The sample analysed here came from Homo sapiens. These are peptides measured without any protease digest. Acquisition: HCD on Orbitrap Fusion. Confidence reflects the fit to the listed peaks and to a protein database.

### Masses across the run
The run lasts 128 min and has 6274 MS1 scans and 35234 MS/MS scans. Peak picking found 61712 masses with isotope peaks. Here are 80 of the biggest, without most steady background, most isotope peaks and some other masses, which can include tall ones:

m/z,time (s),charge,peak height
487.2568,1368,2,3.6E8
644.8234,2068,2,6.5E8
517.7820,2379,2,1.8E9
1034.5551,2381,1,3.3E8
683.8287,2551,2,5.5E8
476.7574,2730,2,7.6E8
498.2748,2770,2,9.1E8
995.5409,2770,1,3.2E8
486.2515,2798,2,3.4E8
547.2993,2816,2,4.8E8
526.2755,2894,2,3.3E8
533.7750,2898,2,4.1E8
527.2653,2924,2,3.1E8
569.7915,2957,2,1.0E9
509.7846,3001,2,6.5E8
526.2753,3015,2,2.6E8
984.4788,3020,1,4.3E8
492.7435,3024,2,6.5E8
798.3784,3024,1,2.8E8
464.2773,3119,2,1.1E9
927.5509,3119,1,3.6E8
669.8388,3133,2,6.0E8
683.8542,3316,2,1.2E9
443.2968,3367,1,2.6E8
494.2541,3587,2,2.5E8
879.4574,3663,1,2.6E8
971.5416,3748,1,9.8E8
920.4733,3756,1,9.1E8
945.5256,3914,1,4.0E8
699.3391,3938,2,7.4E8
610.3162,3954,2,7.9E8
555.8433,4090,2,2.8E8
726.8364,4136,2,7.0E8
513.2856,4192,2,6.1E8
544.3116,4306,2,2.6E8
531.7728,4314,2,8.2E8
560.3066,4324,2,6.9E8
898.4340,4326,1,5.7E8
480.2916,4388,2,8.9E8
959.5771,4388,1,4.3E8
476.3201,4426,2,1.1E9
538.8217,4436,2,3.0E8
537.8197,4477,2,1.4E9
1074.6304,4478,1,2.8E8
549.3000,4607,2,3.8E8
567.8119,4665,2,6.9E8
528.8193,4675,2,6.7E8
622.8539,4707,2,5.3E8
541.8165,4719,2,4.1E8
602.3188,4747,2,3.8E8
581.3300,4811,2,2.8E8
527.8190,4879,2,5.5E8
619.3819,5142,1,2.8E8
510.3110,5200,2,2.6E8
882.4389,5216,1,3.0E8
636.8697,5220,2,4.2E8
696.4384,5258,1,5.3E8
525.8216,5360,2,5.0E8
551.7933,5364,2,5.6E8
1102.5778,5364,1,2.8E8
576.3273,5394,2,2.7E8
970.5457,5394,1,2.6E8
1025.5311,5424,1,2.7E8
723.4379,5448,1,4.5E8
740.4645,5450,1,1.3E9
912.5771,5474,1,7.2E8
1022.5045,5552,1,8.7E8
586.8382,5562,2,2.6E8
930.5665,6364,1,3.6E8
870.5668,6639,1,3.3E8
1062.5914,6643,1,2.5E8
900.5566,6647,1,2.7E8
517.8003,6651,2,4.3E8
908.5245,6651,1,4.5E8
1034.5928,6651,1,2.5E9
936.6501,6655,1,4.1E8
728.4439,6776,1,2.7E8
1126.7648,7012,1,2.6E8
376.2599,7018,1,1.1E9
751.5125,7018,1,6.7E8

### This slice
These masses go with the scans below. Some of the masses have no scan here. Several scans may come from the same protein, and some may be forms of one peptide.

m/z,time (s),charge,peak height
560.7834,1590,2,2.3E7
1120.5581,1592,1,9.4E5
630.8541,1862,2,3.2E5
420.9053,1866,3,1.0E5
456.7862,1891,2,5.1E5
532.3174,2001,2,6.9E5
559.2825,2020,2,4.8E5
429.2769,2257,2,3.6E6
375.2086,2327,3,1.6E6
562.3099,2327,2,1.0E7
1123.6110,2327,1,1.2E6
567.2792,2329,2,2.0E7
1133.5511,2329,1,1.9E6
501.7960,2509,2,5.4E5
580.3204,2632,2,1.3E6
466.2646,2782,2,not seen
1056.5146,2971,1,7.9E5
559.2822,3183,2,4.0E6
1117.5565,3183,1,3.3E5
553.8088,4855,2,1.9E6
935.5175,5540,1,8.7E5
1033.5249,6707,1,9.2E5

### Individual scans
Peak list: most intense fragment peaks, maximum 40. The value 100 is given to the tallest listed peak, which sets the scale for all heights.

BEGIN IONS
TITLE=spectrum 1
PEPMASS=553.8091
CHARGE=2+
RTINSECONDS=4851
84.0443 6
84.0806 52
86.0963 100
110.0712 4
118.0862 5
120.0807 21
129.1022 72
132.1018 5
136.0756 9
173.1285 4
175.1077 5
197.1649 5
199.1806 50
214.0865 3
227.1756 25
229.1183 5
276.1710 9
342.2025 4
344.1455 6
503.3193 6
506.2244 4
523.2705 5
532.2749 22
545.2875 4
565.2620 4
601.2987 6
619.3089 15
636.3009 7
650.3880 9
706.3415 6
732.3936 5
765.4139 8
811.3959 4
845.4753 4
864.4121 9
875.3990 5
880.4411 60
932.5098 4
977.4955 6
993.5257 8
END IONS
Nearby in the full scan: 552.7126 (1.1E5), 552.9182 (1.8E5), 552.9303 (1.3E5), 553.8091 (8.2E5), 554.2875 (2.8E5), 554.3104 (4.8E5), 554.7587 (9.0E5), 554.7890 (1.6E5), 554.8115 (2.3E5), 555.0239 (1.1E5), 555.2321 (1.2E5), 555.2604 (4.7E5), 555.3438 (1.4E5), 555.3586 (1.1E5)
Possible identities:
* LLDDFKISGV - almost certain, 99%
Annotated peaks:
84.0806	immonium K-NH3
86.0963	immonium L/I
118.0862	y1
120.0807	immonium F
175.1077	y2
199.1806	a2
227.1756	b2
229.1183	int. LD
276.1710	int. FK
342.2025	b3
344.1455	int. LDD
503.3193	y5
506.2244	int. DDFK
650.3880	y6
732.3936	b6
765.4139	y7
845.4753	b7
880.4411	y8
932.5098	b8
993.5257	y9

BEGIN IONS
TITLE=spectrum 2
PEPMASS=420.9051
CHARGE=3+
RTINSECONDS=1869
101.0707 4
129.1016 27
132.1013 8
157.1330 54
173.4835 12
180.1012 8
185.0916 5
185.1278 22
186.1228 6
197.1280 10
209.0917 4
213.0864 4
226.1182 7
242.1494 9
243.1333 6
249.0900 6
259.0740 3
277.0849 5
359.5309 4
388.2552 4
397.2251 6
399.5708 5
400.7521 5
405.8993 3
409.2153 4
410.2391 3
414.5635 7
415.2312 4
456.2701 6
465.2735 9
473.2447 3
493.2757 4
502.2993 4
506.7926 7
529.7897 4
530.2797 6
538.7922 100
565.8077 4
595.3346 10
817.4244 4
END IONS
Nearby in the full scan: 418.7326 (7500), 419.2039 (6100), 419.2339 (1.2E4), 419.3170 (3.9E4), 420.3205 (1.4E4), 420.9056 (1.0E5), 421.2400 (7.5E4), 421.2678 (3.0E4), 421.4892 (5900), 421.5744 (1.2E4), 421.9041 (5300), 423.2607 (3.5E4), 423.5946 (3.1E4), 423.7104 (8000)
Possible identities:
* ALM[+15.9949]EGKINKQL - almost certain, 98%
Annotated peaks:
101.0707	immonium Q
132.1013	y1
157.1330	a2
185.1278	b2
186.1228	int. GK
242.1494	y2-H2O
243.1333	y2-NH3
249.0900	int. M[+15.9949]E-CO
259.0740	int. M[+15.9949]E-H2O
277.0849	int. M[+15.9949]E
359.5309	y9 3+
388.2552	y3
397.2251	y10 3+
399.5708	precursor-CH4SO 3+
400.7521	y7 2+
415.2312	precursor-NH3 3+
456.2701	y8-H2O 2+
465.2735	y8 2+
502.2993	y4
506.7926	y9-CH4SO 2+
529.7897	y9-H2O 2+
530.2797	y9-NH3 2+
538.7922	y9 2+
595.3346	y10 2+

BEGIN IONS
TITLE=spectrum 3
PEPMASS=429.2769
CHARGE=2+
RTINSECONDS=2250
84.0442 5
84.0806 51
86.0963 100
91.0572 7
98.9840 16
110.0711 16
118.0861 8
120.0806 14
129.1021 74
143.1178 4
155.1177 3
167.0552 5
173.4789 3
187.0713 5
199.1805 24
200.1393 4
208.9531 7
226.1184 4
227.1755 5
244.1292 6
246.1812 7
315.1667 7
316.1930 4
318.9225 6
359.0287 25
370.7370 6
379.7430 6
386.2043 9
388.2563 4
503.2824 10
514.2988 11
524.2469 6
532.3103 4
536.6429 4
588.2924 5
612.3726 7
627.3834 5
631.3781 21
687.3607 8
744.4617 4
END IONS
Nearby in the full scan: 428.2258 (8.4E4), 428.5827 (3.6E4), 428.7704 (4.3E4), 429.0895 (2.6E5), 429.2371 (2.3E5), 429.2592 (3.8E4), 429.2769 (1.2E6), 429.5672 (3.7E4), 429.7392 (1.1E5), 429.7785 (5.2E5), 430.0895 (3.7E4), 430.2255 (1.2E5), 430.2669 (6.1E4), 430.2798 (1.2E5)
Possible identities:
* LLKDAAKV - highly likely, 90%
* ILKAEGKV - less likely, 5%
The fragments do not clearly separate these candidates.
Annotated peaks (first sequence):
84.0806	immonium K-NH3
86.0963	immonium L/I
118.0861	y1
199.1805	a2
227.1755	b2
246.1812	y2
315.1667	int. KDA
316.1930	y6 2+
370.7370	b7 2+
386.2043	int. KDAA
388.2563	y4
503.2824	y5
612.3726	b6
631.3781	y6
744.4617	y7

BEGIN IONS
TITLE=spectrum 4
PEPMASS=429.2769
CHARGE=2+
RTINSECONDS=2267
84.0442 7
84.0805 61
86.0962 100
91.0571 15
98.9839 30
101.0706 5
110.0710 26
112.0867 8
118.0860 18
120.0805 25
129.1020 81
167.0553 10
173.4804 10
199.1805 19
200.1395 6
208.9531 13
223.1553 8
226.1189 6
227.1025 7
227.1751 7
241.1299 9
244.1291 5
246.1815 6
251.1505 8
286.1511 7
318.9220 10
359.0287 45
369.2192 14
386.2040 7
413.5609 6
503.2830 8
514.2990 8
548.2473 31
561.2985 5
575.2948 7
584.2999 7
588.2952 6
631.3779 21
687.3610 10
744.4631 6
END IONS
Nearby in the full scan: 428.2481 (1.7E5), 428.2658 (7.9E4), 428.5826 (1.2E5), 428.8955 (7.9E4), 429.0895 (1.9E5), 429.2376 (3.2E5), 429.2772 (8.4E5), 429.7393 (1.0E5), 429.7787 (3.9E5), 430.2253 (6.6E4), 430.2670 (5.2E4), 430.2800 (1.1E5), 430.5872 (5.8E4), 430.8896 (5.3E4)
Possible identities:
* ILKAEGKV - about even, 55%
* LLKDAAKV - less likely, 30%
* anything else - less likely, 15%
The fragments do not clearly separate these candidates.
Annotated peaks (first sequence):
84.0442	immonium E-H2O
84.0805	immonium K-NH3
86.0962	immonium L/I
118.0860	y1
199.1805	a2
227.1751	b2
246.1815	y2
386.2040	int. KAEG
503.2830	y5
631.3779	y6
744.4631	y7

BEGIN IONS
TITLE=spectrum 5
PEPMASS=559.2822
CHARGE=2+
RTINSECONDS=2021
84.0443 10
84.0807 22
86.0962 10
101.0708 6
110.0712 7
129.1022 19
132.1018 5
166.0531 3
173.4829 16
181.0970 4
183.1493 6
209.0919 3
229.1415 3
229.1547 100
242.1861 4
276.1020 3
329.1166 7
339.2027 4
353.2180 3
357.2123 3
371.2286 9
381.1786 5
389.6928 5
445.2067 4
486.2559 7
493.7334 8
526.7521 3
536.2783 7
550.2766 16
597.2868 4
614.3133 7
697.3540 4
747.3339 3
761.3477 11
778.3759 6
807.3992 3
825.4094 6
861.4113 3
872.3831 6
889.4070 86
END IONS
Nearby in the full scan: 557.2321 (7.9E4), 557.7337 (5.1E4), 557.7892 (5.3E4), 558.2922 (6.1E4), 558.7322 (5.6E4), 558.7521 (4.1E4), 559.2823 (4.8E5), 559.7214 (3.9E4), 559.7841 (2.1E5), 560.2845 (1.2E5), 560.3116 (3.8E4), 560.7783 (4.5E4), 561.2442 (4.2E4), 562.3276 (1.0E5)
Possible identities:
* KLEDQM[+15.9949]QPI - almost certain, 99%
Annotated peaks:
84.0443	immonium E-H2O
84.0807	immonium K-NH3
86.0962	immonium L/I
101.0708	immonium Q
132.1018	y1
229.1547	y2
242.1861	b2
276.1020	int. QM[+15.9949]
339.2027	y3-H2O
353.2180	b3-H2O
357.2123	y3
371.2286	b3
381.1786	b6 2+
445.2067	b7 2+
486.2559	b4
493.7334	b8 2+
550.2766	precursor-H2O 2+
597.2868	b5-NH3
614.3133	b5
697.3540	b6-CH4SO
747.3339	y6
761.3477	b6
825.4094	b7-CH4SO
861.4113	a7
872.3831	b7-NH3
889.4070	b7

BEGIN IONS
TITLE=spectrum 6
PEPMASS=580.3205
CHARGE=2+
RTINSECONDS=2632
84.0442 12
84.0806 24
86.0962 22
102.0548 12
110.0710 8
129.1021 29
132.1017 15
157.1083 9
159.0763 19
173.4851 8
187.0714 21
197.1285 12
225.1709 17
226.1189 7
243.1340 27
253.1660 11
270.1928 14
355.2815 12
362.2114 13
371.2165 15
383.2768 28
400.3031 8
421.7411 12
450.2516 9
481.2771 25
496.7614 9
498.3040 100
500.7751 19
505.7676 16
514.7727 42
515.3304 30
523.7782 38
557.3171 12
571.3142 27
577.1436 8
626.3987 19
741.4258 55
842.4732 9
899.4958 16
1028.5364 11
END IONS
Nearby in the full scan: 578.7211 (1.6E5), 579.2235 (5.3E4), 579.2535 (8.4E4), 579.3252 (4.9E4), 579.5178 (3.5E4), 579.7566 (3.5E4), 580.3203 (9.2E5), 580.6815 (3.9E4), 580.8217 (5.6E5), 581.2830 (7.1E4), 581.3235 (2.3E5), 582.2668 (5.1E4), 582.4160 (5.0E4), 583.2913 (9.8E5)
Possible identities:
* RLLDKDTGEL - almost certain, 99%
Annotated peaks:
84.0442	immonium E-H2O
84.0806	immonium K-NH3
86.0962	immonium L/I
102.0548	immonium E
132.1017	y1
159.0763	int. TG
187.0714	int. GE
243.1340	y2-H2O
253.1660	b2-NH3
270.1928	b2
355.2815	a3
362.2114	b6-H2O 2+
371.2165	b6 2+
383.2768	b3
421.7411	b7 2+
450.2516	b8 2+
481.2771	b4-NH3
498.3040	b4
505.7676	b9-H2O 2+
514.7727	b9 2+
571.3142	precursor-H2O 2+
626.3987	b5
741.4258	b6
842.4732	b7
899.4958	b8
1028.5364	b9

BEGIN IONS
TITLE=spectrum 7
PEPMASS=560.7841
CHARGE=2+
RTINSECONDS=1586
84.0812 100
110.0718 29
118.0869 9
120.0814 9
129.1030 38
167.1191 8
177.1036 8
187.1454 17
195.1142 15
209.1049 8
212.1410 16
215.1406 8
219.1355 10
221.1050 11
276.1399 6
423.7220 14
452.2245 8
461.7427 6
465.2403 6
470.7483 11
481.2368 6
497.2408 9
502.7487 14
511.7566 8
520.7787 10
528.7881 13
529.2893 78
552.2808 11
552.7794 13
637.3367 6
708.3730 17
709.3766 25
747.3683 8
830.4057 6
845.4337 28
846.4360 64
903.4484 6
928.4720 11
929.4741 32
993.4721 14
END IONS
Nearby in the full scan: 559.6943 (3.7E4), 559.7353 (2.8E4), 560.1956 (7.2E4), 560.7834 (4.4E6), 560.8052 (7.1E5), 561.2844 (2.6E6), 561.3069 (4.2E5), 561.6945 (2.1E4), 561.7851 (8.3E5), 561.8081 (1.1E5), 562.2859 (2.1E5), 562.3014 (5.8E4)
Possible identities:
* KM[+15.9949]HARDFTV - almost certain, 99%
Annotated peaks:
84.0812	immonium K-NH3
110.0718	immonium H
118.0869	y1
120.0814	immonium F
212.1410	b2-CH4SO
219.1355	y2
276.1399	b2
481.2368	y4
528.7881	precursor-CH4SO 2+
637.3367	y5
708.3730	y6
845.4337	y7
928.4720	y8-CH4SO

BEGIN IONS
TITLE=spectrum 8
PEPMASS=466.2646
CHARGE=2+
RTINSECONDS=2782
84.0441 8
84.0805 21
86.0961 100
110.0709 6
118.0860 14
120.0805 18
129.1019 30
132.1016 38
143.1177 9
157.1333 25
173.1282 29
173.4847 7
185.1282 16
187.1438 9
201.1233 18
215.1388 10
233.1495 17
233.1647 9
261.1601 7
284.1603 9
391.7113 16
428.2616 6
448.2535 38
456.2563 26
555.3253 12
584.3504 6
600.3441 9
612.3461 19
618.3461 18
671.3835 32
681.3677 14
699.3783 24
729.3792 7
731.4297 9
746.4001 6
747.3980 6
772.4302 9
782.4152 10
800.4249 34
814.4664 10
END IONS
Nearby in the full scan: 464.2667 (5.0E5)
Possible identities:
* RLGEVGSTL - almost certain, 99%
Annotated peaks:
84.0441	immonium E-H2O
86.0961	immonium L/I
132.1016	y1
215.1388	y2-H2O
233.1495	y2
391.7113	b8-H2O 2+
428.2616	a4
456.2563	b4
555.3253	b5
584.3504	a6
612.3461	b6
671.3835	a7
681.3677	b7-H2O
699.3783	b7
772.4302	a8
782.4152	b8-H2O
800.4249	b8

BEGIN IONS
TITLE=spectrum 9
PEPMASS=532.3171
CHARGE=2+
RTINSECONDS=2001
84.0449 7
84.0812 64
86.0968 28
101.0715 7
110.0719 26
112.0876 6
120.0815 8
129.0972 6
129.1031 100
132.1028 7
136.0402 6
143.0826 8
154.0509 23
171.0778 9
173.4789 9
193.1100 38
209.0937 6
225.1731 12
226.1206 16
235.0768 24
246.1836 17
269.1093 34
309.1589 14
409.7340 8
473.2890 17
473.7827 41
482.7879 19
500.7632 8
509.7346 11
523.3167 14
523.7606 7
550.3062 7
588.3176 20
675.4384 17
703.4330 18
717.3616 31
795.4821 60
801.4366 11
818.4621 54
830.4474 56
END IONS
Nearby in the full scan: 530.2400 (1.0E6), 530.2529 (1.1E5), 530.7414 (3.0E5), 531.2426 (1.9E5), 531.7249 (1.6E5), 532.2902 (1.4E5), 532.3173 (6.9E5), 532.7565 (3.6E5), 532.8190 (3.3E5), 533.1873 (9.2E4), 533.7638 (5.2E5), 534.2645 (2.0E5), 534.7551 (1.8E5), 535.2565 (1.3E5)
Possible identities:
* RLKFSADKV - highly likely, 90%
Annotated peaks:
84.0812	immonium K-NH3
86.0968	immonium L/I
112.0876	immonium R-NH3
120.0815	immonium F
246.1836	y2
409.7340	b7 2+
473.7827	b8 2+
523.3167	precursor-H2O 2+
675.4384	a6
703.4330	b6
801.4366	b7-NH3
818.4621	b7
Likely interfering peptide: SM[+15.9949]LEDVQRA, 2+, precursor 532.76. Ions: b2 235.0768, y4 473.2890, y5 588.3176, y6 717.3616, y7 830.4474

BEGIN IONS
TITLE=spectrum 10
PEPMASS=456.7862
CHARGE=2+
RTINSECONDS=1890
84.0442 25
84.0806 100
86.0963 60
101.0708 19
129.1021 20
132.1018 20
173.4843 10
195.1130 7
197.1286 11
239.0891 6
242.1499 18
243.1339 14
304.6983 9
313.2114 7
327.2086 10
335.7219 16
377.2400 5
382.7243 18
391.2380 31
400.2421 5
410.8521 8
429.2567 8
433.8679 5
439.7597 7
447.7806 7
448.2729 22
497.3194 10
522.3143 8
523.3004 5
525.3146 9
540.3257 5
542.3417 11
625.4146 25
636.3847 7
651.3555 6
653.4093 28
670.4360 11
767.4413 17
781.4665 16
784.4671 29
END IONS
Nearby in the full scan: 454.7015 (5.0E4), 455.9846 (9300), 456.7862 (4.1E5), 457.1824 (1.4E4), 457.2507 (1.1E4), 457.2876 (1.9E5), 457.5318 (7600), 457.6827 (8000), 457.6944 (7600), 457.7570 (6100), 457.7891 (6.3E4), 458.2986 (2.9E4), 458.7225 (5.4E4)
Possible identities:
* KPRGTLQL - highly likely, 85%
* anything else - less likely, 15%
Annotated peaks:
84.0442	immonium Q-NH3
84.0806	immonium K-NH3
86.0963	immonium L/I
101.0708	immonium Q
132.1018	y1
242.1499	y2-H2O
243.1339	y2-NH3
327.2086	b6 2+
382.7243	b7-NH3 2+
391.2380	b7 2+
447.7806	precursor-H2O 2+
448.2729	precursor-NH3 2+
522.3143	b5-H2O
523.3004	b5-NH3
525.3146	int. PRGTL
540.3257	b5
625.4146	a6
636.3847	b6-NH3
653.4093	b6
767.4413	y7-NH3
781.4665	b7
784.4671	y7

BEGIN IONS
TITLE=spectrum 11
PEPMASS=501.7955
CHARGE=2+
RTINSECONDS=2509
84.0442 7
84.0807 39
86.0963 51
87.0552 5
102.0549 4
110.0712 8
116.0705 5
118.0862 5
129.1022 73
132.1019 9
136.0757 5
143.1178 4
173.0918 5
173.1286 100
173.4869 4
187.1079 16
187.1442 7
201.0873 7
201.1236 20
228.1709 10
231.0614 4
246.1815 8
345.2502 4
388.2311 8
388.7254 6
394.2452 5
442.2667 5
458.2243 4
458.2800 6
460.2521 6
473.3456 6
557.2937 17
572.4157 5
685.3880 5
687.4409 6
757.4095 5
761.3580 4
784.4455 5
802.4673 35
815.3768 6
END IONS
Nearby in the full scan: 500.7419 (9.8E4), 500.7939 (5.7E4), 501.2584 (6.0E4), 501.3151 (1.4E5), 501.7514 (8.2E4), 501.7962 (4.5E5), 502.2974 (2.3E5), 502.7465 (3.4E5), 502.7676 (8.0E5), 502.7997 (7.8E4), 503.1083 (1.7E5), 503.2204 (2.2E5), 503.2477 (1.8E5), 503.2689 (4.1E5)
Possible identities:
* SLDDVKVKV - almost certain, 99%
Annotated peaks:
84.0807	immonium K-NH3
86.0963	immonium L/I
118.0862	y1
173.1286	a2
201.1236	b2
228.1709	y2-H2O
231.0614	int. DD
246.1815	y2
345.2502	y3
442.2667	int. DVKV
458.2243	int. DDVK
458.2800	y8 2+
473.3456	y4
572.4157	y5
687.4409	y6
757.4095	b7
802.4673	y7

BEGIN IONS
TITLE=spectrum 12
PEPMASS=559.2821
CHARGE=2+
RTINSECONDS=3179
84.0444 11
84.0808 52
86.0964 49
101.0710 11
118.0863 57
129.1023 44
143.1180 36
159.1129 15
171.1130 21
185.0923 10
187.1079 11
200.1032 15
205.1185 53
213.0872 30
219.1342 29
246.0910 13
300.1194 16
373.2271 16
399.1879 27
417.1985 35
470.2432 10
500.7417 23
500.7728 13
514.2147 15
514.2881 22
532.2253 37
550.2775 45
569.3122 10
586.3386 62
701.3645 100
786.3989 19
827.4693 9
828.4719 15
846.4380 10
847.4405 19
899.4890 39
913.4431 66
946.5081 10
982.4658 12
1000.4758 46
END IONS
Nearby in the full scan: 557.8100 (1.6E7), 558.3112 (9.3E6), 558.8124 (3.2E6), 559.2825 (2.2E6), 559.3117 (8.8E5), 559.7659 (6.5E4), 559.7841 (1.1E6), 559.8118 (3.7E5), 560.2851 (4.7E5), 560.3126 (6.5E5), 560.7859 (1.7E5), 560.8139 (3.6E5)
Possible identities:
* KLMNVDPDSV - almost certain, 99%
Annotated peaks:
84.0808	immonium K-NH3
86.0964	immonium L/I
118.0863	y1
185.0923	int. DP-CO
187.1079	y2-H2O
205.1185	y2
213.0872	int. DP
246.0910	int. MN
300.1194	int. PDS
373.2271	b3
399.1879	y4-H2O
417.1985	y4
470.2432	b4-NH3
500.7417	b9 2+
514.2147	y5-H2O
532.2253	y5
550.2775	precursor-H2O 2+
569.3122	b5-NH3
586.3386	b5
701.3645	b6
913.4431	b8
982.4658	b9-H2O
1000.4758	b9

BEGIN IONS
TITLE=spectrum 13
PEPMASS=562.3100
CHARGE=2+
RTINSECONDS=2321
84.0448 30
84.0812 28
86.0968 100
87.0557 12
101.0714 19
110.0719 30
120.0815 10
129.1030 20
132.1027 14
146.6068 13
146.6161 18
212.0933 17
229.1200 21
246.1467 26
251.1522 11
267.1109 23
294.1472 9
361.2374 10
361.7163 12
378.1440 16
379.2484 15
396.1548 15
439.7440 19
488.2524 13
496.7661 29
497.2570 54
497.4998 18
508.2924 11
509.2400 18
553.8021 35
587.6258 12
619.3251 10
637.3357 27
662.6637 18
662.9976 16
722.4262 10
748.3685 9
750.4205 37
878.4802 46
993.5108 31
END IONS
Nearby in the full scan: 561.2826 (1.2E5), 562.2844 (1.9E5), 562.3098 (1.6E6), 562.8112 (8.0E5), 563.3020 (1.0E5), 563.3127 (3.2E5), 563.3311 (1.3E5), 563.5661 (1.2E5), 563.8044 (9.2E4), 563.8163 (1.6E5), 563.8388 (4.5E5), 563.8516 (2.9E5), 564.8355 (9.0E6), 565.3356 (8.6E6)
Possible identities:
* KLHEEIQNL - almost certain, 99%
Annotated peaks:
84.0448	immonium E-H2O
84.0812	immonium K-NH3
86.0968	immonium L/I
87.0557	immonium N
101.0714	immonium Q
110.0719	immonium H
132.1027	y1
229.1200	y2-NH3
246.1467	y2
251.1522	int. LH
267.1109	int. HE
361.2374	b3-H2O
378.1440	int. HEE-H2O
379.2484	b3
396.1548	int. HEE
439.7440	b7 2+
488.2524	b8-NH3 2+
496.7661	b8 2+
508.2924	b4
509.2400	int. LHEE
553.8021	precursor-NH3 2+
619.3251	b5-H2O
637.3357	b5
722.4262	a6
750.4205	b6
878.4802	b7

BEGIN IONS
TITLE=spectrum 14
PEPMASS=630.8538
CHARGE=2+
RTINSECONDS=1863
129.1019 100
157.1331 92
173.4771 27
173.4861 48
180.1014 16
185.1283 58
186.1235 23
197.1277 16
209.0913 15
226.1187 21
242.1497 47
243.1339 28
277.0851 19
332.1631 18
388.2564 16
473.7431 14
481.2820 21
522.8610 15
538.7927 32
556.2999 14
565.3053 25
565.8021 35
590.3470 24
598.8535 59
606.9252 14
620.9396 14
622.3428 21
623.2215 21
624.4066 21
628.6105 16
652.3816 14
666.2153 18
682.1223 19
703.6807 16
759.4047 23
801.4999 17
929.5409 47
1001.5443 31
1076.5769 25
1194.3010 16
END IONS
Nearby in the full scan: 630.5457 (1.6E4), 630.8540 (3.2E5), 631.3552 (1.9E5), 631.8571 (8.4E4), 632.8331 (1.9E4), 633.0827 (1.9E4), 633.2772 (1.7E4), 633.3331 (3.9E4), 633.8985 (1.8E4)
The same neutral mass as scan 2, at another charge and at about the same time. Shared peaks include scan 2's b2, y3 and y9 2+.
Possible identities:
* ALM[+15.9949]EGKINKQL - highly likely, 95%
Annotated peaks:
157.1331	a2
185.1283	b2
242.1497	y2-H2O
243.1339	y2-NH3
332.1631	b3
388.2564	y3
538.7927	y9 2+
556.2999	b10-H2O 2+
565.3053	b10 2+
565.8021	b10 2+ iso1
598.8535	precursor-CH4SO 2+
622.3428	precursor-NH3 2+
759.4047	b7
929.5409	y8
1001.5443	b9
1076.5769	y9

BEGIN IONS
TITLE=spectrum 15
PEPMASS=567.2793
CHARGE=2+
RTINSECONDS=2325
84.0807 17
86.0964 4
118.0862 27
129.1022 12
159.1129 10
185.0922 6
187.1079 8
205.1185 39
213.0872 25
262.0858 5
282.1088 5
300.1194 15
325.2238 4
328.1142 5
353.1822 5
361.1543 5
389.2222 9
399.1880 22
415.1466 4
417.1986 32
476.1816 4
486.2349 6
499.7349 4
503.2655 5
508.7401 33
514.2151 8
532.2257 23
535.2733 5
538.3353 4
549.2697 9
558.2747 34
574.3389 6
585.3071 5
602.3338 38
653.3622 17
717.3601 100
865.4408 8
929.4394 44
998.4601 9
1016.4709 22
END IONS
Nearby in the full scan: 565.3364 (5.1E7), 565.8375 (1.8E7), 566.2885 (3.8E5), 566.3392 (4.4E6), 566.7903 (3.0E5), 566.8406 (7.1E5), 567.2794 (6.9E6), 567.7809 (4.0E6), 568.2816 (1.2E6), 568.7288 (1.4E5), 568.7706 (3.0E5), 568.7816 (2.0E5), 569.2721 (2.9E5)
Compared with scan 12, this peptide measures about 15.99 Da heavier. Recurring here: scan 12's y1, y2, y4 and y5. Shifted by that mass: scan 12's b3 to 389.2222, b5 to 602.3338, b6 to 717.3601, b8 to 929.4394, b9 to 1016.4709.
Possible identities:
* KLM[+15.9949]NVDPDSV - almost certain, 99%
Annotated peaks:
84.0807	immonium K-NH3
86.0964	immonium L/I
118.0862	y1
185.0922	int. DP-CO
187.1079	y2-H2O
205.1185	y2
213.0872	int. DP
262.0858	int. M[+15.9949]N
282.1088	int. PDS-H2O
300.1194	int. PDS
325.2238	b3-CH4SO
328.1142	int. DPD
361.1543	int. M[+15.9949]NV
389.2222	b3
399.1880	y4-H2O
415.1466	int. DPDS
417.1986	y4
476.1816	int. M[+15.9949]NVD
486.2349	b4-NH3
499.7349	b9-H2O 2+
503.2655	b4
508.7401	b9 2+
514.2151	y5-H2O
532.2257	y5
538.3353	b5-CH4SO
558.2747	precursor-H2O 2+
574.3389	a5
585.3071	b5-NH3
602.3338	b5
653.3622	b6-CH4SO
717.3601	b6
865.4408	b8-CH4SO
929.4394	b8
998.4601	b9-H2O
1016.4709	b9

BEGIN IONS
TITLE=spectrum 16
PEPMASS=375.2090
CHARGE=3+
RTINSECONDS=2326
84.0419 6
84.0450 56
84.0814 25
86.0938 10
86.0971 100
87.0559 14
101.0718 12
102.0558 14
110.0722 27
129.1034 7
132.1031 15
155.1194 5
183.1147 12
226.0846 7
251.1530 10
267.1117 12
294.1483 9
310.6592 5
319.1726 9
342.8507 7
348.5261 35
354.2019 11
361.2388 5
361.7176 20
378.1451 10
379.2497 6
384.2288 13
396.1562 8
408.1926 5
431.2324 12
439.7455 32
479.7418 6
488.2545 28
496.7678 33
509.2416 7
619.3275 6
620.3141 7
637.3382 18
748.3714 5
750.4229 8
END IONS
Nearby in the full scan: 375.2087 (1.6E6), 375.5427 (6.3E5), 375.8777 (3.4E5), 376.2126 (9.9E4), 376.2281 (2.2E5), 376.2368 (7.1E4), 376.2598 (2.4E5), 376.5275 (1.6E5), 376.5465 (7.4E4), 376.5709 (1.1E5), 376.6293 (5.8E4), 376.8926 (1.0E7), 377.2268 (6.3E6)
The same neutral mass as scan 13, at another charge and at about the same time. Shared peaks include scan 13's b3, b5, b6, b7 2+, b8 2+ and y1.
Possible identities:
* KLHEEIQNL - almost certain, 99%
Annotated peaks:
84.0450	immonium E-H2O
84.0814	immonium K-NH3
86.0971	immonium L/I
87.0559	immonium N
101.0718	immonium Q
102.0558	immonium E
110.0722	immonium H
132.1031	y1
251.1530	int. LH
267.1117	int. HE
310.6592	b5-NH3 2+
319.1726	b5 2+
361.2388	b3-H2O
378.1451	int. HEE-H2O
379.2497	b3
396.1562	int. HEE
431.2324	b7-NH3 2+
439.7455	b7 2+
488.2545	b8-NH3 2+
496.7678	b8 2+
509.2416	int. LHEE
619.3275	b5-H2O
620.3141	b5-NH3
637.3382	b5
750.4229	b6

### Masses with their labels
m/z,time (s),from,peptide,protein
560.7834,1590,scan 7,KM[+15.9949]HARDFTV,EIF4A1 (or a close relative)
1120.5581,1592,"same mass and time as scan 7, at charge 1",KM[+15.9949]HARDFTV,EIF4A1 (or a close relative)
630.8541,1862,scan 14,ALM[+15.9949]EGKINKQL,NOP58
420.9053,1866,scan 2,ALM[+15.9949]EGKINKQL,NOP58
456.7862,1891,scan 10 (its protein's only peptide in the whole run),KPRGTLQL,OSBPL11 (rests on one peptide)
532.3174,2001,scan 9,RLKFSADKV,NOP58
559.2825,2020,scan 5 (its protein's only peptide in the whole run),KLEDQM[+15.9949]QPI,CIMIP5 (rests on one peptide)
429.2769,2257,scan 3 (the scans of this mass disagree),LLKDAAKV,UCHL1
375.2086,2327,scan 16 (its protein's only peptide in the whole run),KLHEEIQNL,TERF1 (rests on one peptide)
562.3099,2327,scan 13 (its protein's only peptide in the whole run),KLHEEIQNL,TERF1 (rests on one peptide)
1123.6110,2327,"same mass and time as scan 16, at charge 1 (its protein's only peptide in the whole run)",KLHEEIQNL,TERF1 (rests on one peptide)
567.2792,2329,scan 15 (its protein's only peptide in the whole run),KLM[+15.9949]NVDPDSV,GADD45B (rests on one peptide)
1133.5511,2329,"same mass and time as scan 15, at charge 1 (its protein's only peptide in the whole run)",KLM[+15.9949]NVDPDSV,GADD45B (rests on one peptide)
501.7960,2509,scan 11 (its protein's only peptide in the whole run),SLDDVKVKV,NCOA1 (rests on one peptide)
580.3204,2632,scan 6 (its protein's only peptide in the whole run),RLLDKDTGEL,WDR83 (rests on one peptide)
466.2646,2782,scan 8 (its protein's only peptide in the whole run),RLGEVGSTL,LMO3 (or a close relative) (rests on one peptide)
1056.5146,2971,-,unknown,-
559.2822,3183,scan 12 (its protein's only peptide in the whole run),KLMNVDPDSV,GADD45B (rests on one peptide)
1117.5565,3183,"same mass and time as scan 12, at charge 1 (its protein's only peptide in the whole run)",KLMNVDPDSV,GADD45B (rests on one peptide)
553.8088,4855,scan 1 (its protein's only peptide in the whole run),LLDDFKISGV,SRPK1 (rests on one peptide)
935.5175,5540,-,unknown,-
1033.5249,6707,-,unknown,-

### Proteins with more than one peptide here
- Scans 2, 9 and 14: 2 peptides of Nucleolar protein 58 (NOP58, Q9Y2X3). These scans cover residues 62-72 and 150-158 of its 529 residues.